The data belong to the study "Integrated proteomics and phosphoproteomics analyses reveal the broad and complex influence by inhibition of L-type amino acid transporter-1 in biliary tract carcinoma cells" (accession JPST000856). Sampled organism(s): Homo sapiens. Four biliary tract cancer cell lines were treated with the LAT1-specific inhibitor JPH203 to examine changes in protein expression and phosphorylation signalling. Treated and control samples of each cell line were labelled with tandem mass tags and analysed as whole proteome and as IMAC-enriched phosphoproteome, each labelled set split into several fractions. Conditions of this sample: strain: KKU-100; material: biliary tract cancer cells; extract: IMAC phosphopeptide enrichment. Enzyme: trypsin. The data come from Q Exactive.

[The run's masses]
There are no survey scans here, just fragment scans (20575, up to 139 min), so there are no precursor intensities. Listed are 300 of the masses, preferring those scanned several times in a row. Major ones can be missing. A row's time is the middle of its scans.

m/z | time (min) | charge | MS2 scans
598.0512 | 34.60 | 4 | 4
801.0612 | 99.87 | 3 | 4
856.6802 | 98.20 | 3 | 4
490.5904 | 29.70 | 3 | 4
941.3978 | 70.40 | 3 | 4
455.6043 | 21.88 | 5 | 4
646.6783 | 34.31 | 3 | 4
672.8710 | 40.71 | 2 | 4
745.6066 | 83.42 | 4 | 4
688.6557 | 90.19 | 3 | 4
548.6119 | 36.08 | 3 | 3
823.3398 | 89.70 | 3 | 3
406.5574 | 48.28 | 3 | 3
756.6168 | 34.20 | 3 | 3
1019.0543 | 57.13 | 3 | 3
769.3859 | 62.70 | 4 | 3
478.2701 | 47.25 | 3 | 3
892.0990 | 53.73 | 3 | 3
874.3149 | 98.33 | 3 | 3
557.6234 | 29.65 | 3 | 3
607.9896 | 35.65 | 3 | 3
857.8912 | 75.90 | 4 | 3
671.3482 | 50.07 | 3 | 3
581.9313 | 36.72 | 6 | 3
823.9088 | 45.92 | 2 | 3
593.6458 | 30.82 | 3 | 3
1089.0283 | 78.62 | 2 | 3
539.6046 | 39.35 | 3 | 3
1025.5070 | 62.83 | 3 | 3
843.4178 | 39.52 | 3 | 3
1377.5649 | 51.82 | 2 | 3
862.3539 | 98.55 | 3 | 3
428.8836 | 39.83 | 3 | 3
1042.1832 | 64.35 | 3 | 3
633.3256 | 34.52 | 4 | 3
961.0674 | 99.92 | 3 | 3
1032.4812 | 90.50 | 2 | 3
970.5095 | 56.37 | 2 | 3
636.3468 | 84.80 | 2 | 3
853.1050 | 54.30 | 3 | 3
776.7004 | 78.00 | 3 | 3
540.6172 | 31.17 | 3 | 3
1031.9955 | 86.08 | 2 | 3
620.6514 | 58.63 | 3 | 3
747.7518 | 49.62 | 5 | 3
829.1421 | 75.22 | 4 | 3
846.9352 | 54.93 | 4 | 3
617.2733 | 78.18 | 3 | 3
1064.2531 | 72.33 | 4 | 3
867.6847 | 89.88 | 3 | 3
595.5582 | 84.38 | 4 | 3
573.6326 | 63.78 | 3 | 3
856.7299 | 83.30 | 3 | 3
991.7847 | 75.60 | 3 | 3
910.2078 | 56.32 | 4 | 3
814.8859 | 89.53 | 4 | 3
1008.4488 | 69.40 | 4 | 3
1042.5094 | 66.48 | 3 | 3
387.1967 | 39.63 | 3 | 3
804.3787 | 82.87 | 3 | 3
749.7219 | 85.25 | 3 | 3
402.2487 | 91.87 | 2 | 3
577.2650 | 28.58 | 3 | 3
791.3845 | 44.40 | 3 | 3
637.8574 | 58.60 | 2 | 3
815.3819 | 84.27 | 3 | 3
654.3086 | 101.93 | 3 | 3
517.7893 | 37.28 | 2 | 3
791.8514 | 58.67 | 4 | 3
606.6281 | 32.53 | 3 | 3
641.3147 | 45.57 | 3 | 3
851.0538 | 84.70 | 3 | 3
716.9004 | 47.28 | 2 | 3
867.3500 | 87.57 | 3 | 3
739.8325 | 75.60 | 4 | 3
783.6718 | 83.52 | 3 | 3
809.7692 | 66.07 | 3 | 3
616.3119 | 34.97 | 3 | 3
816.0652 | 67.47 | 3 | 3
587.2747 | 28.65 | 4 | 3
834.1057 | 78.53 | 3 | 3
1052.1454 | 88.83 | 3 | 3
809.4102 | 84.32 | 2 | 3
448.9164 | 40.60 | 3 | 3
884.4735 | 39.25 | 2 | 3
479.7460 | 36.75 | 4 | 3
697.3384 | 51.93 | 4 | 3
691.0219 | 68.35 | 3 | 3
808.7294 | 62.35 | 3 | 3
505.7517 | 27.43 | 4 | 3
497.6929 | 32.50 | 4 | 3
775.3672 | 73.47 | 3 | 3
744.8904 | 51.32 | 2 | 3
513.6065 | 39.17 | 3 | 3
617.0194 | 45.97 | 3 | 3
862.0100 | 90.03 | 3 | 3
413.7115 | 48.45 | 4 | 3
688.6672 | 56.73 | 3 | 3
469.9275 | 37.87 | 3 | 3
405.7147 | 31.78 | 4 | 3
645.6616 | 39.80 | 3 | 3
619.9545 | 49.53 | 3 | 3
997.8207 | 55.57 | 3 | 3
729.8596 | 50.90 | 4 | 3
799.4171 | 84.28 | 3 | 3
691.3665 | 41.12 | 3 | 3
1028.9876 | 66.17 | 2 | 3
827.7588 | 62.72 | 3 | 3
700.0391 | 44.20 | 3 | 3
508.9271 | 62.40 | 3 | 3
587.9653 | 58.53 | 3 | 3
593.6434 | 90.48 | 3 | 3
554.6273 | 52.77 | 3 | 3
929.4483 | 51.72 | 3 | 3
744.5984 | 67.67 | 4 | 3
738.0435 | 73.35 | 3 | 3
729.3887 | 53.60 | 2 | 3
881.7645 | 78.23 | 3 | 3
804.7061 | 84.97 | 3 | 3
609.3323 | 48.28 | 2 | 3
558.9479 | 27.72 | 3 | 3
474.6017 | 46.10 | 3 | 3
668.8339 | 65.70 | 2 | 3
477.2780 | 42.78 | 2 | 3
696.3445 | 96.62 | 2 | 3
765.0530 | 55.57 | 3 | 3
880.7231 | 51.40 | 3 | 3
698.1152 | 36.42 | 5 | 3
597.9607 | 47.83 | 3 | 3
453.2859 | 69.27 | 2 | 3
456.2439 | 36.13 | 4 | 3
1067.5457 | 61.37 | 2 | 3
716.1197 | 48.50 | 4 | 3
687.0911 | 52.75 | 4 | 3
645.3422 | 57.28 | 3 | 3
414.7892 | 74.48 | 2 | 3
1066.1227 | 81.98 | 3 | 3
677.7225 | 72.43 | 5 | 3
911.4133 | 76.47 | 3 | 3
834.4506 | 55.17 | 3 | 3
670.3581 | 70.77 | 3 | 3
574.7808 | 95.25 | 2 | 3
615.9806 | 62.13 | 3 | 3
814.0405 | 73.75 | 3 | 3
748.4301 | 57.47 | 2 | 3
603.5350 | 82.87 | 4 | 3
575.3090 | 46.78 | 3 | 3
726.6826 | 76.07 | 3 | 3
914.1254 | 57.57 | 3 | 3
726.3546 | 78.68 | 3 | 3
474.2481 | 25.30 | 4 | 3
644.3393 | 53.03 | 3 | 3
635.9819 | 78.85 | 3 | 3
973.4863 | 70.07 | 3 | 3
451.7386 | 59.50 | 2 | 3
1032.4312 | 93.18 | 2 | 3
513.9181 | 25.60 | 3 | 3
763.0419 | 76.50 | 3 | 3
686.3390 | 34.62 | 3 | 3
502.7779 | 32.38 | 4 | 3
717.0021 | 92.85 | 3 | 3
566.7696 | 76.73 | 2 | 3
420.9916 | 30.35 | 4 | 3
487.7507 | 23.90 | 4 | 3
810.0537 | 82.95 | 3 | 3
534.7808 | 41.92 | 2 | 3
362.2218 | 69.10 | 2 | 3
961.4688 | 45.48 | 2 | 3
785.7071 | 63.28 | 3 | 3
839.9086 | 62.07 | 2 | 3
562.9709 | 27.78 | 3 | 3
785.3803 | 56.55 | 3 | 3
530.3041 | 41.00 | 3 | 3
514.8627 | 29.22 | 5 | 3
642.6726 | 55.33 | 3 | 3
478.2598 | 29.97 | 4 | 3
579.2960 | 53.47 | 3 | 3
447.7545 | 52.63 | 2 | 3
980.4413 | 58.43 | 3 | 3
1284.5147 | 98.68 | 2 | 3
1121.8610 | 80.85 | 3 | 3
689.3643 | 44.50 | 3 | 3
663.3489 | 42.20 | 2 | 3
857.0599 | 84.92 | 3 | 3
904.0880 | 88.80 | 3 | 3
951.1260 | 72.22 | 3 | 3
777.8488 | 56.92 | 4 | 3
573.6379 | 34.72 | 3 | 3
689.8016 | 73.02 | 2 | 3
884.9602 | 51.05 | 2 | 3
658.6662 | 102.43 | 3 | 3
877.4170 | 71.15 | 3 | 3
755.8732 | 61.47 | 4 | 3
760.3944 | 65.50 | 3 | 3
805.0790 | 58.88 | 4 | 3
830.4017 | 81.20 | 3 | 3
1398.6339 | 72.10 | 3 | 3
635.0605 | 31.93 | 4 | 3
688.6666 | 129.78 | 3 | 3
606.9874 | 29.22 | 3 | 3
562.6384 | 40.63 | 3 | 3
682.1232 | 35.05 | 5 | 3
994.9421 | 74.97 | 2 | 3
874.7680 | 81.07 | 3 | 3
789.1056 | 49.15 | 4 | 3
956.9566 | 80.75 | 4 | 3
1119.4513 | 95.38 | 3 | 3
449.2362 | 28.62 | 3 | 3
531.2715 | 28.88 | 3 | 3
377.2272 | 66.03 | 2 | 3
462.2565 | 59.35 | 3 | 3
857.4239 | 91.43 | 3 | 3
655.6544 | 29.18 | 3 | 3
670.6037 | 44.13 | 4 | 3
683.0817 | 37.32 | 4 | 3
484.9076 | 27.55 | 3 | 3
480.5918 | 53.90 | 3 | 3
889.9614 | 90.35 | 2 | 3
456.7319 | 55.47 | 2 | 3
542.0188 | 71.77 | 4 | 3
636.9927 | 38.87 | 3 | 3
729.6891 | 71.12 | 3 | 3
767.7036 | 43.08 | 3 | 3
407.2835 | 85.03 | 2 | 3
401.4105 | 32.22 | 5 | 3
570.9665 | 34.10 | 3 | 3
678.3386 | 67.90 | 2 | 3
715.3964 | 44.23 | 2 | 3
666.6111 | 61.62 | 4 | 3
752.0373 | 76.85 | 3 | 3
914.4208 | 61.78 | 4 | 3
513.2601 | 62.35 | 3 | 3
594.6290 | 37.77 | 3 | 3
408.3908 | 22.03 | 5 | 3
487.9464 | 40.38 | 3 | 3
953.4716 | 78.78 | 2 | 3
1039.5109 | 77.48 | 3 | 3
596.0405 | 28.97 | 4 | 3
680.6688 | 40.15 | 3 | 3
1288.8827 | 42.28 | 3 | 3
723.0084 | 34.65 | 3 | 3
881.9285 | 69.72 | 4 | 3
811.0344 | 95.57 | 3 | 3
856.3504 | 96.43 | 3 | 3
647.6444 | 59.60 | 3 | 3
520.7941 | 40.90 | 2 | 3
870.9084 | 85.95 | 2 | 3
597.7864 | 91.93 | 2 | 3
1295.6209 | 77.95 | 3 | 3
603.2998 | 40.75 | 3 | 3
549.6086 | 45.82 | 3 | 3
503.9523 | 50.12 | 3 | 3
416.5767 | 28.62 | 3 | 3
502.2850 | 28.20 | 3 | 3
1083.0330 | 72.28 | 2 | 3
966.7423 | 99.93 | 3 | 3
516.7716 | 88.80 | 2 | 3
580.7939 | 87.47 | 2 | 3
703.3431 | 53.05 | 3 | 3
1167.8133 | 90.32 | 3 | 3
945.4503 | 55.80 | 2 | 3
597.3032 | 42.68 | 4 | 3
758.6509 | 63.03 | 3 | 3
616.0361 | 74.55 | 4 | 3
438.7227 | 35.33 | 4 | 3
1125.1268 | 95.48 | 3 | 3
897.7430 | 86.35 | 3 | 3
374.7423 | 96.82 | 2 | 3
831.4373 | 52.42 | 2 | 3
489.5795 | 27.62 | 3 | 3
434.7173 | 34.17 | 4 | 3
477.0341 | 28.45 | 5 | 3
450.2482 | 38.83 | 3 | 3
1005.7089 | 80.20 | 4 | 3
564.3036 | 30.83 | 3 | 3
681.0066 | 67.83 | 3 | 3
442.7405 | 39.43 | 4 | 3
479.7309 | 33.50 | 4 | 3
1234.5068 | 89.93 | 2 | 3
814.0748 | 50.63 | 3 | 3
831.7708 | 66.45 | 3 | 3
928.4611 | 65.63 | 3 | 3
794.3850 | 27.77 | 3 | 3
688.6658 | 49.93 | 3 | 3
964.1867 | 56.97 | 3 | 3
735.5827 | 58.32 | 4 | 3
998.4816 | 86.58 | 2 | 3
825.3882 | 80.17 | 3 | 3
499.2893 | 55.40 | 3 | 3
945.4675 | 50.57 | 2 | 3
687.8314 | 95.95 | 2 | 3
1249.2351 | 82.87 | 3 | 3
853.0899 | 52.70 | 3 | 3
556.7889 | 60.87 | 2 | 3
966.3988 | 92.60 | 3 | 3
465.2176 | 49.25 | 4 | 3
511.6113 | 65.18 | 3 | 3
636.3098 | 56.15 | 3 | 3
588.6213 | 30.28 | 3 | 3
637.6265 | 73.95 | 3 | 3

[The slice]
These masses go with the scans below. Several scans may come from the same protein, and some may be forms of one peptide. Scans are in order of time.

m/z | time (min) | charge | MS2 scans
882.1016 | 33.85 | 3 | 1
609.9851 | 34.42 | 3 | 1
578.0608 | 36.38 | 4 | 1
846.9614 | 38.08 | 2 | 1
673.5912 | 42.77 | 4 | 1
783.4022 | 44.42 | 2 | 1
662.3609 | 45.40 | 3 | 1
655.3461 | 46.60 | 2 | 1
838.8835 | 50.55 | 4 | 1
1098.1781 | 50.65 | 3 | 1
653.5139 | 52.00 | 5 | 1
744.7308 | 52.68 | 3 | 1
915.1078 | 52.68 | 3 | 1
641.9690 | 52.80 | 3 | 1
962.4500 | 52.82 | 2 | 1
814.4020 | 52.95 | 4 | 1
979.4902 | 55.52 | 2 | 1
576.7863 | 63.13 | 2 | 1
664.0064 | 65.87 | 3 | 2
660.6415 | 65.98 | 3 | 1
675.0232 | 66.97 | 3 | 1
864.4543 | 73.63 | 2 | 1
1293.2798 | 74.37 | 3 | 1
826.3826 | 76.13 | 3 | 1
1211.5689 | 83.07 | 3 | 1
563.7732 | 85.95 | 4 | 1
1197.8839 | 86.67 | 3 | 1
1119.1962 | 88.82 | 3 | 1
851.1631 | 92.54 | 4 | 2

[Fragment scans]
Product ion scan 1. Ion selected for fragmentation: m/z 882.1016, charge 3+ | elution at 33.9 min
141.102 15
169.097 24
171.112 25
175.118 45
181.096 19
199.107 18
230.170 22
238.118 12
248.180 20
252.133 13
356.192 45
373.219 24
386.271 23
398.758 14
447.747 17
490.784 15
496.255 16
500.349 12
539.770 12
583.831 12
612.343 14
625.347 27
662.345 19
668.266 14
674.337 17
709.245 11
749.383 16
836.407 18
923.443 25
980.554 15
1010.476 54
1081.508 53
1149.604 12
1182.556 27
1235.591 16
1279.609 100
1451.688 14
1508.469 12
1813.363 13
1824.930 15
Interpreted peaks:
* 175.118 = y1 +R
* 373.219 = y3 +PT
* 662.345 = y6 +STT
* 749.383 = y7 +S
* 836.407 = y8 +S
* 923.443 = y9 +S
* 1010.476 = y10 +S
* 1081.508 = y11 +A
* 1182.556 = y12 +T
* 1279.609 = y13 +P
* 1451.688 = y15 +AT
* 386.271 = b1 +[+229.1629]-R
* 1235.591 = b22^2+
* 356.192 = y3-NH3
* 539.770 = b7-H2O^2+
* 583.831 = b9-H3PO4^2+
* 674.337 = b10-H2O^2+
* 141.102 = internal PA-CO
* 169.097 = internal PA
* 171.112 = internal TP-CO
* 181.096 = internal TP-H2O
* 199.107 = internal TP
* 230.170 = cleaved tag
Top hit: [+229.1629]-RRSNVSS[+79.9663]PATPTASSSSSTTPTR
Match confidence: tentative
Next best: [+229.1629]-RRSNVS[+79.9663]SPATPTASSSSSTTPTR (doubtful); [+229.1629]-RRS[+79.9663]NVSSPATPTASSSSSTTPTR (doubtful)
Source protein: TP53-binding protein 1 (TP53BP1, Q12888)

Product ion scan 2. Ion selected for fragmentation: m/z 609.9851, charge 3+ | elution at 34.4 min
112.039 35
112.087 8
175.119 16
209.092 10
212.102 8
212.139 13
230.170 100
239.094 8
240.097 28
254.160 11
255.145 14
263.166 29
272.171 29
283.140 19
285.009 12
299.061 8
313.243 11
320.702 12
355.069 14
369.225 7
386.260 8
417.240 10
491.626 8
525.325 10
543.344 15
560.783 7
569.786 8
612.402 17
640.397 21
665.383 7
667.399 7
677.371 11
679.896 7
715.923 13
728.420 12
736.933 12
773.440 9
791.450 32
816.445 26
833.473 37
Interpreted peaks:
* 175.119 = y1 +R
* 272.171 = y2 +P
* 525.325 = y4 +PR
* 263.166 = y4^2+
* 254.160 = y2-H2O
* 255.145 = y2-NH3
* 665.383 = y6-H3PO4
* 833.473 = y8-H3PO4
* 417.240 = y8-H3PO4^2+
* 736.933 = y12-H3PO4^2+
* 240.097 = b2-H2O
* 283.140 = internal QPG
* 543.344 = internal GQK[+229.1629]
* 640.397 = internal PGQK[+229.1629]
* 112.087 = Imm-R-NH3
* 230.170 = cleaved tag
Top hit: [+42.0106]-SQPGQK[+229.1629]PAAS[+79.9663]PRPR
Match confidence: fairly confident
Source protein: Isoform 5 of Calpastatin (CAST, P20810-5)

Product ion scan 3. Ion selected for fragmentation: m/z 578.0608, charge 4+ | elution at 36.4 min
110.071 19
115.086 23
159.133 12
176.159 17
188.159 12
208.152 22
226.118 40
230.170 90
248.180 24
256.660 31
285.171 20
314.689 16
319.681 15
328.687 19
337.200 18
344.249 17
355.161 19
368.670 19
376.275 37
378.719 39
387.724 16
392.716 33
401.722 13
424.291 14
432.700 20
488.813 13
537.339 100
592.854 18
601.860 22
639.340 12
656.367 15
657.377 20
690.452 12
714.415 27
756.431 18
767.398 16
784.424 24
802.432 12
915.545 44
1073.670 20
Interpreted peaks:
* 376.275 = y1 +K[+229.1629]
* 424.291 = y3^2+ +NK[+229.1629]
* 488.813 = y4^2+ +E
* 1073.670 = y5 +P
* 537.339 = y5^2+
* 601.860 = y6^2+ +E
* 714.415 = y8^2+ +PQ
* 592.854 = y6-H2O^2+
* 657.377 = y7-NH3^2+
* 256.660 = b3-H3PO4^2+
* 285.171 = b4-H3PO4^2+
* 656.367 = b5-H3PO4
* 328.687 = b5-H3PO4^2+
* 368.670 = b5-H2O^2+
* 784.424 = b6-H3PO4
* 392.716 = b6-H3PO4^2+
* 432.700 = b6-H2O^2+
* 226.118 = internal QP
* 355.161 = internal PQE
* 230.170 = cleaved tag
Top hit: [+229.1629]-RGS[+79.9663]GSQPQEPENK[+229.1629]K[+229.1629]
Match confidence: fairly confident
Source protein: Nuclear autoantigen Sp-100 (SP100, P23497)

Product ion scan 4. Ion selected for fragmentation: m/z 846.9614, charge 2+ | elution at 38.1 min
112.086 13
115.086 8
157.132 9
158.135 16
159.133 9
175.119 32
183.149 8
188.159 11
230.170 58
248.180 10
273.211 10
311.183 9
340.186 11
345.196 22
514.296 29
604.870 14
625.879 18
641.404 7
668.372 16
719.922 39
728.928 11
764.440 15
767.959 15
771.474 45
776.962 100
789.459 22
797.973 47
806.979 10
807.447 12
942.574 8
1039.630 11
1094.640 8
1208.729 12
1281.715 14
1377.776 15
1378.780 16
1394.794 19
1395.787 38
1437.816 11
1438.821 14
Interpreted peaks:
* 175.119 = y1 +R
* 514.296 = y4 +PLE
* 345.196 = b1 +[+229.1629]-D
* 807.447 = y7-NH3
* 625.879 = y9-H3PO4^2+
* 771.474 = b3-H3PO4
* 797.973 = p-H3PO4^2+
* 311.183 = internal PGR
* 340.186 = internal PLE
* 112.086 = Imm-R-NH3
* 230.170 = cleaved tag
Top hit: [+229.1629]-DK[+229.1629]S[+79.9663]PGRPLER
Match confidence: fairly confident
Source protein: Citron Rho-interacting kinase (CIT, O14578)

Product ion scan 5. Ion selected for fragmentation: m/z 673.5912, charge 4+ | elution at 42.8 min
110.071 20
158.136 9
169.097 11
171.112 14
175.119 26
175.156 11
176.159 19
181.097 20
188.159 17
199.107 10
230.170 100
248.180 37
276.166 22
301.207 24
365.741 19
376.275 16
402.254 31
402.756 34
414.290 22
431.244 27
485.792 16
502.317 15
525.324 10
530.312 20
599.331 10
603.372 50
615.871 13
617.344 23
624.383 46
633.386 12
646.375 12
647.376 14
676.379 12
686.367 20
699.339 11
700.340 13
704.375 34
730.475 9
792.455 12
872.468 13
Interpreted peaks:
* 376.275 = y1 +K[+229.1629]
* 730.475 = y4 +PTR
* 365.741 = y4^2+
* 431.244 = b2 +[+229.1629]-SN
* 530.312 = b3 +V
* 617.344 = b4 +S
* 704.375 = b5 +S
* 872.468 = b7 +PA
* 599.331 = b4-H2O
* 686.367 = b5-H2O
* 502.317 = a3
* 676.379 = a5
* 230.170 = cleaved tag
Top hit: [+229.1629]-SNVSSPAT[+79.9663]PTASSSSSTTPTRK[+229.1629] as its M+2 isotope
Match confidence: doubtful
Next best: [+229.1629]-SNVSSPATPTASSSSSTT[+79.9663]PTRK[+229.1629] as its M+2 isotope (doubtful); [+229.1629]-SNVSSPATPTASS[+79.9663]SSSTTPTRK[+229.1629] as its M+2 isotope (doubtful); [+229.1629]-SNVSSPATPTAS[+79.9663]SSSSTTPTRK[+229.1629] as its M+2 isotope (doubtful)
Source protein: TP53-binding protein 1 (TP53BP1, Q12888), if the peptide is right

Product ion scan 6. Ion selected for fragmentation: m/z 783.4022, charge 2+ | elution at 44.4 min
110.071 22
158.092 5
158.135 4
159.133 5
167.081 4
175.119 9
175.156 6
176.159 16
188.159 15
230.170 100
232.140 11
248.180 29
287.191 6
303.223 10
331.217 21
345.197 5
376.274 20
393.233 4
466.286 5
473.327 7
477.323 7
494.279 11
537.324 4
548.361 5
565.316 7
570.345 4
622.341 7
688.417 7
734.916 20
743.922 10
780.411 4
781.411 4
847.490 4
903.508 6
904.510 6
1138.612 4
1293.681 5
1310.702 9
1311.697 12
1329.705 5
Interpreted peaks:
* 376.274 = y1 +K[+229.1629]
* 477.323 = y2 +T
* 548.361 = y3 +A
* 331.217 = b1 +[+229.1629]-T
* 494.279 = b2 +Y
* 565.316 = b3 +A
* 622.341 = b4 +G
* 780.411 = b6 +GT
* 688.417 = y5-H3PO4
* 903.508 = y8-H3PO4
* 303.223 = a1
* 466.286 = a2
* 537.324 = a3
* 230.170 = cleaved tag
* 904.510 = y8-H3PO4 iso1
Top hit: [+229.1629]-TYAGGTAS[+79.9663]ATK[+229.1629]
Match confidence: fairly confident
Next best: [+229.1629]-TYAGGT[+79.9663]ASATK[+229.1629] (doubtful)
Source protein: Isoform 5 of Calpastatin (CAST, P20810-5)

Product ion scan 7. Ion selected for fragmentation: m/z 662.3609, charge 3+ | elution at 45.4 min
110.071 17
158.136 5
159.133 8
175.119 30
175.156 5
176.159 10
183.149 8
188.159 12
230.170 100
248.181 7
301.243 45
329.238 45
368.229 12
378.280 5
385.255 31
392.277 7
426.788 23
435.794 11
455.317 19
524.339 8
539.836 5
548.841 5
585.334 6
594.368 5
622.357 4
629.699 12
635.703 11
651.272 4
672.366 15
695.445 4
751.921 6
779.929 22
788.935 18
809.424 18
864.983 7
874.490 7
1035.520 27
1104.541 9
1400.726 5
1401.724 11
Interpreted peaks:
* 175.119 = y1 +R
* 385.255 = y3 +PI
* 585.334 = y5 +AE
* 672.366 = y6 +S
* 809.424 = y7 +H
* 1035.520 = y9 +PE
* 329.238 = b1 +[+229.1629]-V
* 392.277 = b3^2+ +PK[+229.1629]
* 1400.726 = b8
* 368.229 = y3-NH3
* 1104.541 = y10-H3PO4
* 779.929 = y12-H3PO4^2+
* 426.788 = b4-H3PO4^2+
* 539.836 = b6-H3PO4^2+
* 751.921 = b10-H3PO4^2+
* 301.243 = a1
* 629.699 = p-H3PO4^3+
* 455.317 = internal PK[+229.1629]
* 651.272 = internal PEHSAE
* 110.071 = Imm-H
* 230.170 = cleaved tag
Top hit: [+229.1629]-VPK[+229.1629]S[+79.9663]PEHSAEPIR
Match confidence: confident
Source protein: Kinase D-interacting substrate of 220 kDa (KIDINS220, Q9ULH0)

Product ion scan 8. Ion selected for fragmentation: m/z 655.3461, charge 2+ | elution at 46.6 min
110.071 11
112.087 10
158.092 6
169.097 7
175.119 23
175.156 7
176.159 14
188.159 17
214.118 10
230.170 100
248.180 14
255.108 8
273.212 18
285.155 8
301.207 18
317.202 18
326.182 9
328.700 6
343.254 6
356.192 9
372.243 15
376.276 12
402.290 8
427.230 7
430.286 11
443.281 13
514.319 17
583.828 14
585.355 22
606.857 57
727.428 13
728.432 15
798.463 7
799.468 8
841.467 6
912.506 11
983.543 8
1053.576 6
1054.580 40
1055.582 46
Interpreted peaks:
* 175.119 = y1 +R
* 301.207 = b1 +[+229.1629]-A
* 372.243 = b2 +A
* 443.281 = b3 +A
* 514.319 = b4 +A
* 585.355 = b5 +A
* 727.428 = b7 +AA
* 798.463 = b8 +A
* 158.092 = y1-NH3
* 273.212 = a1
* 214.118 = internal AAA
* 285.155 = internal AAAA
* 112.087 = Imm-R-NH3
* 230.170 = cleaved tag
Top hit: [+229.1629]-AAAAAAAAAVS[+79.9663]R
Match confidence: confident
Source protein: E3 ubiquitin-protein ligase ZFP91 (ZFP91, Q96JP5)

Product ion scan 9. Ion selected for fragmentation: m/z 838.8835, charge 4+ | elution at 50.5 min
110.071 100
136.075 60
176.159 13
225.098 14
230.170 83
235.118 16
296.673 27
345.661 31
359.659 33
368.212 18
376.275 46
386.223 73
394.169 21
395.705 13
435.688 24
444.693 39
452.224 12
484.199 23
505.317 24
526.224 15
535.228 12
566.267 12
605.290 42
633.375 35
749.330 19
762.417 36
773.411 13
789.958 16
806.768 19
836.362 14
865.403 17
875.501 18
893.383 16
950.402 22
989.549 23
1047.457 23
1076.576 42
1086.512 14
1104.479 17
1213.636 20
Interpreted peaks:
* 376.275 = y1 +K[+229.1629]
* 505.317 = y2 +E
* 633.375 = y3 +Q
* 762.417 = y4 +E
* 875.501 = y5 +L
* 989.549 = y6 +N
* 1076.576 = y7 +S
* 1213.636 = y8 +H
* 484.199 = b2 +[+229.1629]-SS[+79.9663]
* 359.659 = b4^2+ +PH
* 535.228 = b7^2+ +STY
* 386.223 = b2-H3PO4
* 394.169 = b5-H2O^2+
* 444.693 = b6-H2O^2+
* 526.224 = b7-H2O^2+
* 225.098 = internal HS
* 235.118 = internal PH
* 452.224 = internal IHSN
* 110.071 = Imm-H
* 136.075 = Imm-Y
* 230.170 = cleaved tag
Top hit: [+229.1629]-SS[+79.9663]PHSTYYM[+15.9949]GQSSSGGSIHSNLEQEK[+229.1629]
Match confidence: tentative
Next best: [+229.1629]-S[+79.9663]SPHSTYYM[+15.9949]GQSSSGGSIHSNLEQEK[+229.1629] (tentative)
Source protein: Kinase D-interacting substrate of 220 kDa (KIDINS220, Q9ULH0)

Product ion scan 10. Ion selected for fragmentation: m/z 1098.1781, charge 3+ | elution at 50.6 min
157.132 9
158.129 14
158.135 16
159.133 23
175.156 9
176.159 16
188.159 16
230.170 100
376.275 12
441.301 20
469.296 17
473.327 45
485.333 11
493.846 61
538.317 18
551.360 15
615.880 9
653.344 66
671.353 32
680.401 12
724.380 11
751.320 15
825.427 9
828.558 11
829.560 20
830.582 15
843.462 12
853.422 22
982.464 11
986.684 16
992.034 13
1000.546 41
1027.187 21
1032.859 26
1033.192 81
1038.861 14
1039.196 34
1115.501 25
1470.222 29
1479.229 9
Interpreted peaks:
* 615.880 = b6^2+
* 680.401 = b7^2+ +E
* 230.170 = cleaved tag
Top hit: [+229.1629]-RMENLK[+229.1629]EEEDDDS[+79.9663]STASDSDVLIR
Match confidence: doubtful
Next best: [+229.1629]-RMENLK[+229.1629]EEEDDDSSTASDS[+79.9663]DVLIR (doubtful); [+229.1629]-RMENLK[+229.1629]EEEDDDSS[+79.9663]TASDSDVLIR (doubtful); [+229.1629]-RMENLK[+229.1629]EEEDDDSSTAS[+79.9663]DSDVLIR (doubtful)
Source protein: Transmembrane protein 104 (TMEM104, Q8NE00), if the peptide is right

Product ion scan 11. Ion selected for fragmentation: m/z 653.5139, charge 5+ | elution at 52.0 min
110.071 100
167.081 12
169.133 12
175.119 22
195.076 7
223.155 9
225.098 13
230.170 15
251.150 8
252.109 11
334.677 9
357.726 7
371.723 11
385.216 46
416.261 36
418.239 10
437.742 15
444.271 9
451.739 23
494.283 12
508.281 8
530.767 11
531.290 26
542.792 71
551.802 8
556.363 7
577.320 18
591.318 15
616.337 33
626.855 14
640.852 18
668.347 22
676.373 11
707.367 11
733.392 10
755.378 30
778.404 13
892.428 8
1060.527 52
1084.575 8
Interpreted peaks:
* 175.119 = y1 +R
* 416.261 = y3 +LQ
* 531.290 = y4 +D
* 668.347 = y5 +H
* 334.677 = y5^2+
* 755.378 = y6 +S
* 1060.527 = y9 +PAH
* 530.767 = y9^2+
* 371.723 = b4^2+
* 451.739 = b5^2+ +C[+57.0215]
* 508.281 = b6^2+ +I
* 1084.575 = b7-H3PO4
* 542.792 = b7-H3PO4^2+
* 591.318 = b8-H3PO4^2+
* 640.852 = b9-H3PO4^2+
* 676.373 = b10-H3PO4^2+
* 733.392 = b11-H3PO4^2+
* 223.155 = internal HL-CO
* 225.098 = internal HS
* 251.150 = internal HL
* 252.109 = internal NH
* 110.071 = Imm-H
* 230.170 = cleaved tag
Top hit: [+229.1629]-RLNEC[+57.0215]IS[+79.9663]PVANEM[+15.9949]NHLPAHSHDLQR
Match confidence: confident
Source protein: Nuclear autoantigen Sp-100 (SP100, P23497)

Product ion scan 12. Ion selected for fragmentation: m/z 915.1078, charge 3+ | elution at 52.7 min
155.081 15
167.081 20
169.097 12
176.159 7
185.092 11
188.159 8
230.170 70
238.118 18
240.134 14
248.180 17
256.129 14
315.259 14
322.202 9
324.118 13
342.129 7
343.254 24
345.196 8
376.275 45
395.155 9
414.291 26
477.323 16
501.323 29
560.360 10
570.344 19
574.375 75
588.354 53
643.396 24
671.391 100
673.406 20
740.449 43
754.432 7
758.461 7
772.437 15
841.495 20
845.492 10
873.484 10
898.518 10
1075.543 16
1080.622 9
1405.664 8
Interpreted peaks:
* 376.275 = y1 +K[+229.1629]
* 477.323 = y2 +T
* 574.375 = y3 +P
* 343.254 = b1 +[+229.1629]-L
* 414.291 = b2 +A
* 501.323 = b3 +S
* 588.354 = b4 +S
* 772.437 = b6 +PS
* 873.484 = b7 +T
* 1075.543 = b9 +SD
* 1405.664 = b13
* 643.396 = y4-H3PO4
* 322.202 = y4-H3PO4^2+
* 740.449 = y5-H3PO4
* 898.518 = y7-H3PO4
* 570.344 = b4-H2O
* 754.432 = b6-H2O
* 315.259 = a1
* 560.360 = a4
* 845.492 = a7
* 155.081 = internal PG
* 167.081 = internal SP-H2O
* 185.092 = internal SP
* 238.118 = internal PGT-H2O
* 256.129 = internal PGT
* 230.170 = cleaved tag
Top hit: [+229.1629]-LASSPSTSDGGTDSPGTASPS[+79.9663]PTK[+229.1629]
Match confidence: fairly confident
Source protein: BTB/POZ domain-containing protein KCTD3 (KCTD3, Q9Y597)

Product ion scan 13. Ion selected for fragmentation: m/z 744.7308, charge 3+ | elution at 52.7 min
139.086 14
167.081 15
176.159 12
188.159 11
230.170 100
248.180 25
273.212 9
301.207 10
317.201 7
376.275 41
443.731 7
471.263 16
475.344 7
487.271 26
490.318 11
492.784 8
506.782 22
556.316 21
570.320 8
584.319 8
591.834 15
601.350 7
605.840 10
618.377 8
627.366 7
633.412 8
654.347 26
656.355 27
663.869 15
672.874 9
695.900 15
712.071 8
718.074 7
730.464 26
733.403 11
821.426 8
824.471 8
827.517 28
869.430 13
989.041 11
Interpreted peaks:
* 376.275 = y1 +K[+229.1629]
* 475.344 = y2 +V
* 633.412 = y4 +GT
* 730.464 = y5 +P
* 827.517 = y6 +P
* 301.207 = b1 +[+229.1629]-A
* 487.271 = b3 +AD
* 443.731 = b7^2+
* 584.319 = b10^2+ +PLA
* 824.471 = y15-H3PO4^2+
* 869.430 = b7-NH3
* 654.347 = b12-H3PO4^2+
* 273.212 = a1
* 712.071 = p-H3PO4^3+
* 230.170 = cleaved tag
Top hit: [+229.1629]-AADGGERPLAAS[+79.9663]PPGTVK[+229.1629]
Match confidence: confident
Source protein: Protein Wiz (WIZ, O95785)

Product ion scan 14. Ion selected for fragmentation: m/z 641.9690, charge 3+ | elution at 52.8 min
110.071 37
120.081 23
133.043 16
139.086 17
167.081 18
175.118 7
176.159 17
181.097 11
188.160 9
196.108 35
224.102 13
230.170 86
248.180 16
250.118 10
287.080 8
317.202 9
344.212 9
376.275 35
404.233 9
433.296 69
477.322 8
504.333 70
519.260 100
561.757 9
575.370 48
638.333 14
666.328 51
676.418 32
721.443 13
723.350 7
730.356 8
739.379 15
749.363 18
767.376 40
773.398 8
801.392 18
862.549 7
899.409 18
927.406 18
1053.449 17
Interpreted peaks:
* 376.275 = y1 +K[+229.1629]
* 433.296 = y2 +G
* 504.333 = y3 +A
* 575.370 = y4 +A
* 676.418 = y5 +T
* 317.202 = b1 +[+229.1629]-S
* 404.233 = b2 +S
* 519.260 = b3 +D
* 666.328 = b4 +F
* 767.376 = b5 +T
* 927.406 = b6 +C[+57.0215]
* 749.363 = b5-H2O
* 1053.449 = b8-H3PO4
* 638.333 = a4
* 739.379 = a5
* 899.409 = a6
* 120.081 = Imm-F
* 133.043 = Imm-C(cam)
* 230.170 = cleaved tag
Top hit: [+229.1629]-SSDFTC[+57.0215]GS[+79.9663]PTAAGK[+229.1629]
Match confidence: confident
Source protein: Isoform 5 of Calpastatin (CAST, P20810-5) (or a close relative)

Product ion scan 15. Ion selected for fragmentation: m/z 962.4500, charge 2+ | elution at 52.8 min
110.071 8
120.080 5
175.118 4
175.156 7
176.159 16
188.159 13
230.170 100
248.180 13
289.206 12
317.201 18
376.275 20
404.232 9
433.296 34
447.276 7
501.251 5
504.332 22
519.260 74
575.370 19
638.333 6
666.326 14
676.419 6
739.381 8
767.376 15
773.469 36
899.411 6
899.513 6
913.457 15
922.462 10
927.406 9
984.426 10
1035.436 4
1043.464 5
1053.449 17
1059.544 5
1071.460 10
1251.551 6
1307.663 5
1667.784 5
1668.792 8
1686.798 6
Same neutral mass as scan 14, at another charge and at about the same time. Shared peaks include scan 14's b4, b5, b6, y1, y2, y3, y4 and y5.
Interpreted peaks:
* 376.275 = y1 +K[+229.1629]
* 433.296 = y2 +G
* 504.332 = y3 +A
* 575.370 = y4 +A
* 676.419 = y5 +T
* 773.469 = y6 +P
* 317.201 = b1 +[+229.1629]-S
* 404.232 = b2 +S
* 519.260 = b3 +D
* 666.326 = b4 +F
* 767.376 = b5 +T
* 927.406 = b6 +C[+57.0215]
* 984.426 = b7 +G
* 922.462 = y7-H2O
* 899.513 = y8-H3PO4
* 1059.544 = y9-H3PO4
* 1307.663 = y11-H3PO4
* 501.251 = b3-H2O
* 1053.449 = b8-H3PO4
* 1251.551 = b10-H3PO4
* 289.206 = a1
* 638.333 = a4
* 739.381 = a5
* 899.411 = a6
* 913.457 = p-H3PO4^2+
* 120.080 = Imm-F
* 230.170 = cleaved tag
Top hit: [+229.1629]-SSDFTC[+57.0215]GS[+79.9663]PTAAGK[+229.1629]
Match confidence: confident
Source protein: Isoform 5 of Calpastatin (CAST, P20810-5) (or a close relative)

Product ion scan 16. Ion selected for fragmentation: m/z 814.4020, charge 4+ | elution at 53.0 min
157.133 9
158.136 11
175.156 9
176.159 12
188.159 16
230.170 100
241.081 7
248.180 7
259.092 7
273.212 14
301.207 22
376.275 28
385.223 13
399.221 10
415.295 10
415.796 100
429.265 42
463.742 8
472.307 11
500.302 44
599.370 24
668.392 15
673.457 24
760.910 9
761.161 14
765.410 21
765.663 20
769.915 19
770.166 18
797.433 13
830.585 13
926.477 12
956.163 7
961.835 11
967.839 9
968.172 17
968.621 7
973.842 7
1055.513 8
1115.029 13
Interpreted peaks:
* 376.275 = y1 +K[+229.1629]
* 830.585 = y3 +PK[+229.1629]
* 415.796 = y3^2+
* 301.207 = b1 +[+229.1629]-A
* 429.265 = b2 +Q
* 500.302 = b3 +A
* 599.370 = b4 +V
* 668.392 = b5-H3PO4
* 797.433 = b6-H3PO4
* 926.477 = b7-H3PO4
* 1055.513 = b8-H3PO4
* 273.212 = a1
* 472.307 = a3
* 241.081 = internal EE-H2O
* 259.092 = internal EE
* 230.170 = cleaved tag
Top hit: [+229.1629]-AQAVS[+79.9663]EEEEEEEGK[+229.1629]SSS[+79.9663]PK[+229.1629]K[+229.1629]
Match confidence: leaning
Next best: [+229.1629]-AQAVS[+79.9663]EEEEEEEGK[+229.1629]S[+79.9663]SSPK[+229.1629]K[+229.1629] (doubtful); [+229.1629]-AQAVS[+79.9663]EEEEEEEGK[+229.1629]SS[+79.9663]SPK[+229.1629]K[+229.1629] (doubtful)
Source protein: ATP-dependent RNA helicase DDX24 (DDX24, Q9GZR7)

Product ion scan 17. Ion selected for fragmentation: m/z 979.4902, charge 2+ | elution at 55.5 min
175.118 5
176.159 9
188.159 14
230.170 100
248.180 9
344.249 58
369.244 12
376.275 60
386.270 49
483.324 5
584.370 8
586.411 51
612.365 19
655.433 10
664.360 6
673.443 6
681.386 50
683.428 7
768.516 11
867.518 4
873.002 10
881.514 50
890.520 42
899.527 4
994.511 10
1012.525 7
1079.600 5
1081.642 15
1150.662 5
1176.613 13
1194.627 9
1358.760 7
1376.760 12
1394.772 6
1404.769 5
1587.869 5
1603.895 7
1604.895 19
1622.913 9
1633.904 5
Interpreted peaks:
* 376.275 = y1 +K[+229.1629]
* 586.411 = y3 +PI
* 386.270 = b1 +[+229.1629]-R
* 483.324 = b2 +P
* 612.365 = b3 +E
* 655.433 = y4-H3PO4
* 768.516 = y5-H3PO4
* 1081.642 = y8-H3PO4
* 681.386 = b4-H3PO4
* 994.511 = b7-H3PO4
* 584.370 = a3
* 230.170 = cleaved tag
Top hit: [+229.1629]-RPES[+79.9663]PSEIS[+79.9663]PIK[+229.1629]
Match confidence: fairly confident
Source protein: Wings apart-like protein homolog (WAPL, Q7Z5K2)

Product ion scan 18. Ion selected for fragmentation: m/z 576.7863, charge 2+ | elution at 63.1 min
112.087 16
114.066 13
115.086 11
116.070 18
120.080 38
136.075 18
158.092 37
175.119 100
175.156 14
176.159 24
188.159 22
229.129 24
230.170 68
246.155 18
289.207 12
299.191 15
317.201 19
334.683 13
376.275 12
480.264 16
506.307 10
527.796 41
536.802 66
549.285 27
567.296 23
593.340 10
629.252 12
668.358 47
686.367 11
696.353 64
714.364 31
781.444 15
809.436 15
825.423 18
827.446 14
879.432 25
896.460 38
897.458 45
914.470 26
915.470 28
Interpreted peaks:
* 175.119 = y1 +R
* 246.155 = y2 +A
* 506.307 = y4 +FI
* 317.201 = b1 +[+229.1629]-S
* 480.264 = b2 +Y
* 158.092 = y1-NH3
* 229.129 = y2-NH3
* 549.285 = b3-H3PO4
* 629.252 = b3-H2O
* 696.353 = b4-H3PO4
* 809.436 = b5-H3PO4
* 289.207 = a1
* 527.796 = p-H3PO4^2+
* 112.087 = Imm-R-NH3
* 120.080 = Imm-F
* 136.075 = Imm-Y
* 230.170 = cleaved tag
Top hit: [+229.1629]-SYS[+79.9663]FIAR
Match confidence: leaning
Next best: [+229.1629]-S[+79.9663]YSFIAR (doubtful)
Source protein: Calcium homeostasis endoplasmic reticulum protein (CHERP, Q8IWX8)

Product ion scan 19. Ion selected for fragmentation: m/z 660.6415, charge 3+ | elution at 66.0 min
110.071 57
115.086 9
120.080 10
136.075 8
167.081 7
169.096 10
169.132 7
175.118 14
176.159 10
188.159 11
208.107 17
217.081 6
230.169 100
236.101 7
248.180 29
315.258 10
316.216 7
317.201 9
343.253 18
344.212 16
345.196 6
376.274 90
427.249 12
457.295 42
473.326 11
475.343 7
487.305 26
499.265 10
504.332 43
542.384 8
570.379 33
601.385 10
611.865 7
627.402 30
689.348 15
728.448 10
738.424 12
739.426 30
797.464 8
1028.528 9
Interpreted peaks:
* 376.274 = y1 +K[+229.1629]
* 504.332 = y2 +Q
* 601.385 = y3 +P
* 343.253 = b1 +[+229.1629]-L
* 457.295 = b2 +N
* 570.379 = b3 +L
* 627.402 = b4 +G
* 728.448 = b5 +T
* 487.305 = y2-NH3
* 315.258 = a1
* 542.384 = a3
* 217.081 = internal TD
* 230.169 = cleaved tag
Top hit: [+229.1629]-LNLGTDSDS[+79.9663]S[+79.9663]PQK[+229.1629]
Match confidence: tentative
Next best: [+229.1629]-LNLGTDS[+79.9663]DSS[+79.9663]PQK[+229.1629] (doubtful); [+229.1629]-LNLGTDS[+79.9663]DS[+79.9663]SPQK[+229.1629] (doubtful)
Source protein: Serine/threonine-protein kinase N1 (PKN1, Q16512)

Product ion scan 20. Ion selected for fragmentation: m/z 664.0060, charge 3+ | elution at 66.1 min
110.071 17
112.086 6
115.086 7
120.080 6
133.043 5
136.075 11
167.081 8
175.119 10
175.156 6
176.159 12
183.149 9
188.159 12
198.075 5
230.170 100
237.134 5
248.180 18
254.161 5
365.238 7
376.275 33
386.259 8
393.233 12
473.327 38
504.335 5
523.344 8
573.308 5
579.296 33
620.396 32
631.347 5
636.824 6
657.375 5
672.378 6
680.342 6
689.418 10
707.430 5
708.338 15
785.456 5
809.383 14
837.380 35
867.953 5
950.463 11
Interpreted peaks:
* 376.275 = y1 +K[+229.1629]
* 523.344 = y2 +F
* 620.396 = y3 +P
* 393.233 = b1 +[+229.1629]-Y
* 579.296 = b3 +AD
* 708.338 = b4 +E
* 837.380 = b5 +E
* 950.463 = b6 +I
* 689.418 = y4-H3PO4
* 657.375 = y9-H3PO4^2+
* 636.824 = b9-H3PO4^2+
* 365.238 = a1
* 680.342 = a4
* 809.383 = a5
* 631.347 = p-H3PO4^3+
* 254.161 = internal PR
* 112.086 = Imm-R-NH3
* 120.080 = Imm-F
* 136.075 = Imm-Y
* 230.170 = cleaved tag
Top hit: [+229.1629]-YADEEIPRS[+79.9663]PFK[+229.1629]
Match confidence: confident
Source protein: Filamin-B (FLNB, O75369)

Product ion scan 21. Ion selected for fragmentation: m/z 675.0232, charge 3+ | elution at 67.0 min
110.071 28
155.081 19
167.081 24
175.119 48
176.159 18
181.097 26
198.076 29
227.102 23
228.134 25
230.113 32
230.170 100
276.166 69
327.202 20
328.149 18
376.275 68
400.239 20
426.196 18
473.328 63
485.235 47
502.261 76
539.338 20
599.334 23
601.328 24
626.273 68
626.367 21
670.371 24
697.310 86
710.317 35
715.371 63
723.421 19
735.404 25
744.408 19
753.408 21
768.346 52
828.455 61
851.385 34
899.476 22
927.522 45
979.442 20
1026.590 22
Interpreted peaks:
* 175.119 = y1 +R
* 276.166 = y2 +T
* 502.261 = y4 +PE
* 601.328 = y5 +V
* 715.371 = y6 +N
* 828.455 = y7 +L
* 927.522 = y8 +V
* 1026.590 = y9 +V
* 626.273 = b3 +[+229.1629]-ST[+79.9663]Q
* 697.310 = b4 +A
* 768.346 = b5 +A
* 485.235 = y4-NH3
* 400.239 = b2-H3PO4
* 599.334 = b4-H3PO4
* 670.371 = b5-H3PO4
* 851.385 = b6-H2O
* 899.476 = b7-H3PO4
* 979.442 = b7-H2O
* 227.102 = internal PE
* 228.134 = internal QV
* 230.113 = internal TQ
* 327.202 = internal QVV
* 328.149 = internal PET
* 230.170 = cleaved tag
Top hit: [+229.1629]-ST[+79.9663]QAATQVVLNVPETR
Match confidence: leaning
Next best: [+229.1629]-S[+79.9663]TQAATQVVLNVPETR (doubtful)
Source protein: Mitochondrial-processing peptidase subunit beta (PMPCB, O75439)

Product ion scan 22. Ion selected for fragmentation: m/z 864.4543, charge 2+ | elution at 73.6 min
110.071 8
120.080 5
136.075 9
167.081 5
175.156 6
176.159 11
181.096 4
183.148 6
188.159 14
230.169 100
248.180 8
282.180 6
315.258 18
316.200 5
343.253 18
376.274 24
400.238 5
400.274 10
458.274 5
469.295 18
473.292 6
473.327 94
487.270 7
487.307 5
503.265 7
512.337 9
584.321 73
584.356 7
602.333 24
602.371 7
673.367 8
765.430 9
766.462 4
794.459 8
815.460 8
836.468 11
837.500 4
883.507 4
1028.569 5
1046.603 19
Interpreted peaks:
* 376.274 = y1 +K[+229.1629]
* 473.327 = y2 +P
* 602.371 = y3 +E
* 765.430 = y4 +Y
* 836.468 = y5 +A
* 1046.603 = y7 +PL
* 343.253 = b1 +[+229.1629]-I
* 400.274 = b2 +G
* 584.356 = y3-H2O
* 469.295 = b3-H3PO4
* 584.321 = b4-H3PO4
* 794.459 = b6-H3PO4
* 315.258 = a1
* 815.460 = p-H3PO4^2+
* 282.180 = internal PLA
* 136.075 = Imm-Y
* 230.169 = cleaved tag
Top hit: [+229.1629]-IGS[+79.9663]DPLAYEPK[+229.1629]
Match confidence: confident
Source protein: Sodium/hydrogen exchanger 1 (SLC9A1, P19634)

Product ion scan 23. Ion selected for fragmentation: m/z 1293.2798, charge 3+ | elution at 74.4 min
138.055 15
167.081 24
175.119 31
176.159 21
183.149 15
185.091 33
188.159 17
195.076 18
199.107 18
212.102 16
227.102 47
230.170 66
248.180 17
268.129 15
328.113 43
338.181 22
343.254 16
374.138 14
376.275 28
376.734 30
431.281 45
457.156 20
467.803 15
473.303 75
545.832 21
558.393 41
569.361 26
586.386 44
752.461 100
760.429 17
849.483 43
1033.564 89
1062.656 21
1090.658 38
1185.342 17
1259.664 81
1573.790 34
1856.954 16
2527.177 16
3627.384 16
Interpreted peaks:
* 175.119 = y1 +R
* 338.181 = y2 +Y
* 849.483 = y7
* 1033.564 = y9 +PS
* 1259.664 = y11 +PE
* 473.303 = b2 +[+229.1629]-SR
* 586.386 = b3 +I
* 569.361 = b3-NH3
* 752.461 = b5-H3PO4
* 376.734 = b5-H3PO4^2+
* 1090.658 = b8-H3PO4
* 545.832 = b8-H3PO4^2+
* 558.393 = a3
* 167.081 = internal PS-H2O
* 185.091 = internal PS
* 199.107 = internal TP
* 227.102 = internal PE
* 328.113 = internal PDD
* 374.138 = internal PEM[+15.9949]
* 457.156 = internal PDDE
* 230.170 = cleaved tag
Top hit: [+229.1629]-SRIPS[+79.9663]PLQPEM[+15.9949]QGTPDDEPSEPEPSPSTLIYR as its M+2 isotope
Match confidence: fairly confident
Source protein: Protein lin-37 homolog (LIN37, Q96GY3)

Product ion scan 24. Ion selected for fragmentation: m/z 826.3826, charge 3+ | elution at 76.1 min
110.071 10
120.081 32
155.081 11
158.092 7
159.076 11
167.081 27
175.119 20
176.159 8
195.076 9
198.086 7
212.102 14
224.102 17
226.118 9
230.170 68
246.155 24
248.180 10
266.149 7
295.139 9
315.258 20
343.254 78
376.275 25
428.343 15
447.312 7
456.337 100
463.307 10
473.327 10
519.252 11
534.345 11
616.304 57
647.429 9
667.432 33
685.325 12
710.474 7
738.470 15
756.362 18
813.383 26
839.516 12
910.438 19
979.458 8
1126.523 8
Interpreted peaks:
* 175.119 = y1 +R
* 246.155 = y2 +A
* 519.252 = y5 +GSE
* 616.304 = y6 +P
* 343.254 = b1 +[+229.1629]-L
* 456.337 = b2 +I
* 667.432 = b4 +PN
* 738.470 = b5 +A
* 839.516 = b6 +T
* 158.092 = y1-NH3
* 685.325 = y7-H3PO4
* 756.362 = y8-H3PO4
* 813.383 = y9-H3PO4
* 910.438 = y10-H3PO4
* 315.258 = a1
* 428.343 = a2
* 710.474 = a5
* 155.081 = internal PG
* 159.076 = internal TG
* 212.102 = internal PN
* 226.118 = internal PGA
* 120.081 = Imm-F
* 230.170 = cleaved tag
Top hit: [+229.1629]-LIPNATGTGTFS[+79.9663]PGAS[+79.9663]PGSEAR
Match confidence: tentative
Next best: [+229.1629]-LIPNATGT[+79.9663]GTFSPGAS[+79.9663]PGSEAR (doubtful); [+229.1629]-LIPNATGTGT[+79.9663]FSPGAS[+79.9663]PGSEAR (doubtful)
Source protein: Serine/threonine-protein kinase N1 (PKN1, Q16512)

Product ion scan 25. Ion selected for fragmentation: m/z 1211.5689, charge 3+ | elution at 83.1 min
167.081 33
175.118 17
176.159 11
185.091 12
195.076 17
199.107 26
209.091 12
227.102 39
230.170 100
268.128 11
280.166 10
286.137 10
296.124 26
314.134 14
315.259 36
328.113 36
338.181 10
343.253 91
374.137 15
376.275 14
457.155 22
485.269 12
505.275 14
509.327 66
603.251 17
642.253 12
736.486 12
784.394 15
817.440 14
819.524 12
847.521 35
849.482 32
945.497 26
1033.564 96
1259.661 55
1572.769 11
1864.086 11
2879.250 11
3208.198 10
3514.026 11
Interpreted peaks:
* 175.118 = y1 +R
* 338.181 = y2 +Y
* 849.482 = y7
* 1033.564 = y9 +PS
* 1259.661 = y11 +PE
* 343.253 = b1 +[+229.1629]-I
* 817.440 = b5
* 945.497 = b6 +Q
* 509.327 = b3-H3PO4
* 847.521 = b6-H3PO4
* 315.259 = a1
* 167.081 = internal PS-H2O
* 185.091 = internal PS
* 199.107 = internal TP
* 209.091 = internal PE-H2O
* 227.102 = internal PE
* 268.128 = internal PST-H2O
* 286.137 = internal PST
* 296.124 = internal TPD-H2O
* 314.134 = internal TPD
* 328.113 = internal PDD
* 374.137 = internal PEM[+15.9949]
* 457.155 = internal PDDE
* 603.251 = internal PS[+79.9663]PLQ
* 230.170 = cleaved tag
Top hit: [+229.1629]-IPS[+79.9663]PLQPEM[+15.9949]QGTPDDEPSEPEPSPSTLIYR
Match confidence: fairly confident
Source protein: Protein lin-37 homolog (LIN37, Q96GY3)

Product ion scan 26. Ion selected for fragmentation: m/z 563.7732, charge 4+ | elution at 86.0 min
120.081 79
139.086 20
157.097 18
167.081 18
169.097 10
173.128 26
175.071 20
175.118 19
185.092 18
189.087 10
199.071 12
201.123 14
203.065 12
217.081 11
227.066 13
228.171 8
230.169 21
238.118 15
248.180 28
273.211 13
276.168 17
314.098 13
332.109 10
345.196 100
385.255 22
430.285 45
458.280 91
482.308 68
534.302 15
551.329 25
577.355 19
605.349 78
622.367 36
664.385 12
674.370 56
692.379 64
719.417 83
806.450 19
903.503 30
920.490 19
Interpreted peaks:
* 175.118 = y1 +R
* 385.255 = y3 +PL
* 482.308 = y4 +P
* 345.196 = b1 +[+229.1629]-D
* 458.280 = b2 +L
* 605.349 = b3 +F
* 692.379 = b4 +S
* 920.490 = b6 +LD
* 551.329 = y5-H3PO4
* 276.168 = y5-H3PO4^2+
* 622.367 = y6-H3PO4
* 719.417 = y7-H3PO4
* 806.450 = y8-H3PO4
* 903.503 = y9-H3PO4
* 674.370 = b4-H2O
* 430.285 = a2
* 577.355 = a3
* 664.385 = a4
* 157.097 = internal PS-CO
* 167.081 = internal PS-H2O
* 169.097 = internal PA
* 173.128 = internal SL-CO
* 175.071 = internal DS-CO
* 185.092 = internal PS
* 189.087 = internal SE-CO
* 199.071 = internal SE-H2O
* 201.123 = internal SL
* 203.065 = internal DS
* 217.081 = internal SE
* 314.098 = internal DSE-H2O
* 332.109 = internal DSE
* 120.081 = Imm-F
* 230.169 = cleaved tag
Top hit: [+229.1629]-DLFSLDSEDPSPAS[+79.9663]PPLR
Match confidence: confident
Source protein: PAXIP1-associated glutamate-rich protein 1 (PAGR1, Q9BTK6)

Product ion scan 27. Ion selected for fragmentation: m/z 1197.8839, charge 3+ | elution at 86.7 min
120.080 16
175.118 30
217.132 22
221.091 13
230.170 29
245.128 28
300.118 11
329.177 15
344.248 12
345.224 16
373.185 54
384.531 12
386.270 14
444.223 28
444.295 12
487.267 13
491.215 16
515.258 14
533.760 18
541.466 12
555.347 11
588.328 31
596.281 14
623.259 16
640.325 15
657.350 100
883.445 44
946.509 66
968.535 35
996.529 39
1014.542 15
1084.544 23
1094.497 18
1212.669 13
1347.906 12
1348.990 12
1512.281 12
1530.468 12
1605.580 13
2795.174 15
Interpreted peaks:
* 175.118 = y1 +R
* 345.224 = y3 +GL
* 444.295 = y4 +V
* 946.509 = y9
* 386.270 = b1 +[+229.1629]-R
* 588.328 = b3 +SD
* 491.215 = b6^2+ +S[+79.9663]PE
* 1094.497 = b7 +I
* 596.281 = b8^2+ +P
* 657.350 = b4-H3PO4
* 329.177 = b4-H3PO4^2+
* 883.445 = b6-H3PO4
* 996.529 = b7-H3PO4
* 217.132 = internal PF-CO
* 245.128 = internal PF
* 300.118 = internal PSD
* 373.185 = internal PFQ
* 444.223 = internal PFQA
* 515.258 = internal PFQAA
* 120.080 = Imm-F
* 230.170 = cleaved tag
Top hit: [+229.1629]-RSDS[+79.9663]PEIPFQAAAGPSDGLDASS[+79.9663]PGNSFVGLR
Match confidence: leaning
Next best: [+229.1629]-RSDS[+79.9663]PEIPFQAAAGPSDGLDAS[+79.9663]SPGNSFVGLR (doubtful); [+229.1629]-RSDS[+79.9663]PEIPFQAAAGPS[+79.9663]DGLDASSPGNSFVGLR (doubtful)
Source protein: TP53-binding protein 1 (TP53BP1, Q12888)

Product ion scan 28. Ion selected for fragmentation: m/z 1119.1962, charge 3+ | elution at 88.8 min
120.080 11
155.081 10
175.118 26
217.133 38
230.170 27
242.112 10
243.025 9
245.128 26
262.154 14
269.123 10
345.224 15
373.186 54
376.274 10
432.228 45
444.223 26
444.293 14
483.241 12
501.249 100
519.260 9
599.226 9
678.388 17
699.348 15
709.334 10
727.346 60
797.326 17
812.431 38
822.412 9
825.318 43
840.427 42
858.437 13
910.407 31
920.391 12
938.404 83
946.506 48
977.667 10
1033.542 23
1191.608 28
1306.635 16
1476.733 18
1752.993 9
Interpreted peaks:
* 175.118 = y1 +R
* 345.224 = y3 +GL
* 444.293 = y4 +V
* 678.388 = y6 +SF
* 946.506 = y9 +PGN
* 1033.542 = y10 +S
* 1191.608 = y12 +AS
* 1306.635 = y13 +D
* 1476.733 = y15 +GL
* 432.228 = b2 +[+229.1629]-SD
* 599.226 = b3 +S[+79.9663]
* 825.318 = b5 +PE
* 938.404 = b6 +I
* 501.249 = b3-H3PO4
* 727.346 = b5-H3PO4
* 840.427 = b6-H3PO4
* 920.391 = b6-H2O
* 797.326 = a5
* 910.407 = a6
* 155.081 = internal GP
* 217.133 = internal PF-CO
* 242.112 = internal GPS
* 245.128 = internal PF
* 269.123 = internal PGN
* 373.186 = internal PFQ
* 444.223 = internal PFQA
* 120.080 = Imm-F
* 230.170 = cleaved tag
Top hit: [+229.1629]-SDS[+79.9663]PEIPFQAAAGPSDGLDASSPGNSFVGLR
Match confidence: fairly confident
Source protein: TP53-binding protein 1 (TP53BP1, Q12888)

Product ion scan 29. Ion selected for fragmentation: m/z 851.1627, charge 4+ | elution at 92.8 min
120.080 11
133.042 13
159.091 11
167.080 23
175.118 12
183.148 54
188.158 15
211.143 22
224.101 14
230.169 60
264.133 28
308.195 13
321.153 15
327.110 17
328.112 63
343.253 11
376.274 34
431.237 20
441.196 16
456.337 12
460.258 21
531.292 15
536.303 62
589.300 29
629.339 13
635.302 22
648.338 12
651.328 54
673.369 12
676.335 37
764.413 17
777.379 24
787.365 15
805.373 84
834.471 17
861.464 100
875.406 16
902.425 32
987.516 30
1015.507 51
Interpreted peaks:
* 376.274 = y1 +K[+229.1629]
* 536.303 = y2 +C[+57.0215]
* 651.328 = y3 +D
* 764.413 = y4 +L
* 861.464 = y5 +P
* 431.237 = y5^2+
* 460.258 = b2 +[+229.1629]-TE
* 589.300 = b3 +E
* 676.335 = b4 +S
* 805.373 = b5 +E
* 902.425 = b6 +P
* 1015.507 = b7 +L
* 787.365 = b5-H2O
* 648.338 = a4
* 777.379 = a5
* 987.516 = a7
* 183.148 = internal PL-CO
* 211.143 = internal PL
* 308.195 = internal PLP
* 328.112 = internal PDD
* 441.196 = internal LPDD
* 635.302 = internal PPLPDD
* 133.042 = Imm-C(cam)
* 230.169 = cleaved tag
Top hit: [+229.1629]-TEESEPLPSC[+57.0215]PGS[+79.9663]PPLPDDLLPLDC[+57.0215]K[+229.1629]
Match confidence: leaning
Next best: [+229.1629]-TEESEPLPS[+79.9663]C[+57.0215]PGSPPLPDDLLPLDC[+57.0215]K[+229.1629] (doubtful)
Source protein: STAGA complex 65 subunit gamma (SUPT7L, O94864)

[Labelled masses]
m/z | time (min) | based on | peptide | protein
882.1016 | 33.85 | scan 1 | [+229.1629]-RRSNVSS[+79.9663]PATPTASSSSSTTPTR (site uncertain) | TP53BP1
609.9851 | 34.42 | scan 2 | [+42.0106]-SQPGQK[+229.1629]PAAS[+79.9663]PRPR | CAST
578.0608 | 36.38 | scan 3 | [+229.1629]-RGS[+79.9663]GSQPQEPENK[+229.1629]K[+229.1629] | SP100
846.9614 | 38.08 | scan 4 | [+229.1629]-DK[+229.1629]S[+79.9663]PGRPLER | CIT
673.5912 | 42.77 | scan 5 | [+229.1629]-SNVSSPAT[+79.9663]PTASSSSSTTPTRK[+229.1629] as its M+2 isotope (only a guess) | TP53BP1, if the peptide is right
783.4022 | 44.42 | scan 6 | [+229.1629]-TYAGGTAS[+79.9663]ATK[+229.1629] (site uncertain) | CAST
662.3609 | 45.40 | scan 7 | [+229.1629]-VPK[+229.1629]S[+79.9663]PEHSAEPIR | KIDINS220
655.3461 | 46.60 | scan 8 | [+229.1629]-AAAAAAAAAVS[+79.9663]R | ZFP91
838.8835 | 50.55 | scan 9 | [+229.1629]-SS[+79.9663]PHSTYYM[+15.9949]GQSSSGGSIHSNLEQEK[+229.1629] (site uncertain) | KIDINS220
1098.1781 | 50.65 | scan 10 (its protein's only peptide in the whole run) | [+229.1629]-RMENLK[+229.1629]EEEDDDS[+79.9663]STASDSDVLIR (only a guess) | TMEM104, if the peptide is right (rests on one peptide)
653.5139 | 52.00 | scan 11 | [+229.1629]-RLNEC[+57.0215]IS[+79.9663]PVANEM[+15.9949]NHLPAHSHDLQR | SP100
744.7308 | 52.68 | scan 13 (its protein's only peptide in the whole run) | [+229.1629]-AADGGERPLAAS[+79.9663]PPGTVK[+229.1629] | WIZ (rests on one peptide)
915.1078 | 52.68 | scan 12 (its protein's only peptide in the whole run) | [+229.1629]-LASSPSTSDGGTDSPGTASPS[+79.9663]PTK[+229.1629] | KCTD3 (rests on one peptide)
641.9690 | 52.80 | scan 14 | [+229.1629]-SSDFTC[+57.0215]GS[+79.9663]PTAAGK[+229.1629] | CAST (or a close relative)
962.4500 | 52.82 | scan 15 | [+229.1629]-SSDFTC[+57.0215]GS[+79.9663]PTAAGK[+229.1629] | CAST (or a close relative)
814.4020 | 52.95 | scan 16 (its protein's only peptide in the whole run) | [+229.1629]-AQAVS[+79.9663]EEEEEEEGK[+229.1629]SSS[+79.9663]PK[+229.1629]K[+229.1629] (site uncertain) | DDX24 (rests on one peptide)
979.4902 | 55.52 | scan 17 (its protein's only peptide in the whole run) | [+229.1629]-RPES[+79.9663]PSEIS[+79.9663]PIK[+229.1629] | WAPL (rests on one peptide)
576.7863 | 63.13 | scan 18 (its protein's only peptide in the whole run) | [+229.1629]-SYS[+79.9663]FIAR (site uncertain) | CHERP (rests on one peptide)
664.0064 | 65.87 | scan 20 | [+229.1629]-YADEEIPRS[+79.9663]PFK[+229.1629] | FLNB
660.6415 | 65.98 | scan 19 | [+229.1629]-LNLGTDSDS[+79.9663]S[+79.9663]PQK[+229.1629] (site uncertain) | PKN1
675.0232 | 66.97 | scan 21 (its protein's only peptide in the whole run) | [+229.1629]-ST[+79.9663]QAATQVVLNVPETR (site uncertain) | PMPCB (rests on one peptide)
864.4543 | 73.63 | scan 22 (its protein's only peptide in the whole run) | [+229.1629]-IGS[+79.9663]DPLAYEPK[+229.1629] | SLC9A1 (rests on one peptide)
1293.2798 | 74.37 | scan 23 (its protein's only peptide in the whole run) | [+229.1629]-SRIPS[+79.9663]PLQPEM[+15.9949]QGTPDDEPSEPEPSPSTLIYR as its M+2 isotope | LIN37 (rests on one peptide)
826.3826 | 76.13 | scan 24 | [+229.1629]-LIPNATGTGTFS[+79.9663]PGAS[+79.9663]PGSEAR (site uncertain) | PKN1
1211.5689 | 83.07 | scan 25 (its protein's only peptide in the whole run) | [+229.1629]-IPS[+79.9663]PLQPEM[+15.9949]QGTPDDEPSEPEPSPSTLIYR | LIN37 (rests on one peptide)
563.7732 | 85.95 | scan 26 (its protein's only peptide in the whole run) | [+229.1629]-DLFSLDSEDPSPAS[+79.9663]PPLR | PAGR1 (rests on one peptide)
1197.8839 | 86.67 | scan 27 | [+229.1629]-RSDS[+79.9663]PEIPFQAAAGPSDGLDASS[+79.9663]PGNSFVGLR (site uncertain) | TP53BP1
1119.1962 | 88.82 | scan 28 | [+229.1629]-SDS[+79.9663]PEIPFQAAAGPSDGLDASSPGNSFVGLR | TP53BP1
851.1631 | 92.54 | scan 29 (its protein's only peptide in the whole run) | [+229.1629]-TEESEPLPSC[+57.0215]PGS[+79.9663]PPLPDDLLPLDC[+57.0215]K[+229.1629] (site uncertain) | SUPT7L (rests on one peptide)

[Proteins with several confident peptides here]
- Scans 1, 27 and 28: 3 peptides of TP53-binding protein 1 (TP53BP1, Q12888). These scans cover residues 1459-1490 and 1629-1651 of its 1972 residues. Scan 5 may belong here too.
- Scans 2, 6, 14 and 15: 3 peptides of Isoform 5 of Calpastatin (CAST, P20810-5). These scans cover residues 2-15, 60-70 and 284-297 of its 756 residues. 1 of the peptides could also come from a close relative.
- Scans 3 and 11: 2 peptides of Nuclear autoantigen Sp-100 (SP100, P23497). These scans cover residues 12-36 and 474-487 of its 879 residues.
- Scans 7 and 9: 2 peptides of Kinase D-interacting substrate of 220 kDa (KIDINS220, Q9ULH0). These scans cover residues 1410-1435 and 1552-1564 of its 1771 residues.
- Scans 19 and 24: 2 peptides of Serine/threonine-protein kinase N1 (PKN1, Q16512). These scans cover residues 522-543 and 553-565 of its 942 residues.
- Scans 23 and 25: 2 peptides of Protein lin-37 homolog (LIN37, Q96GY3). These scans cover residues 178-209 of its 246 residues.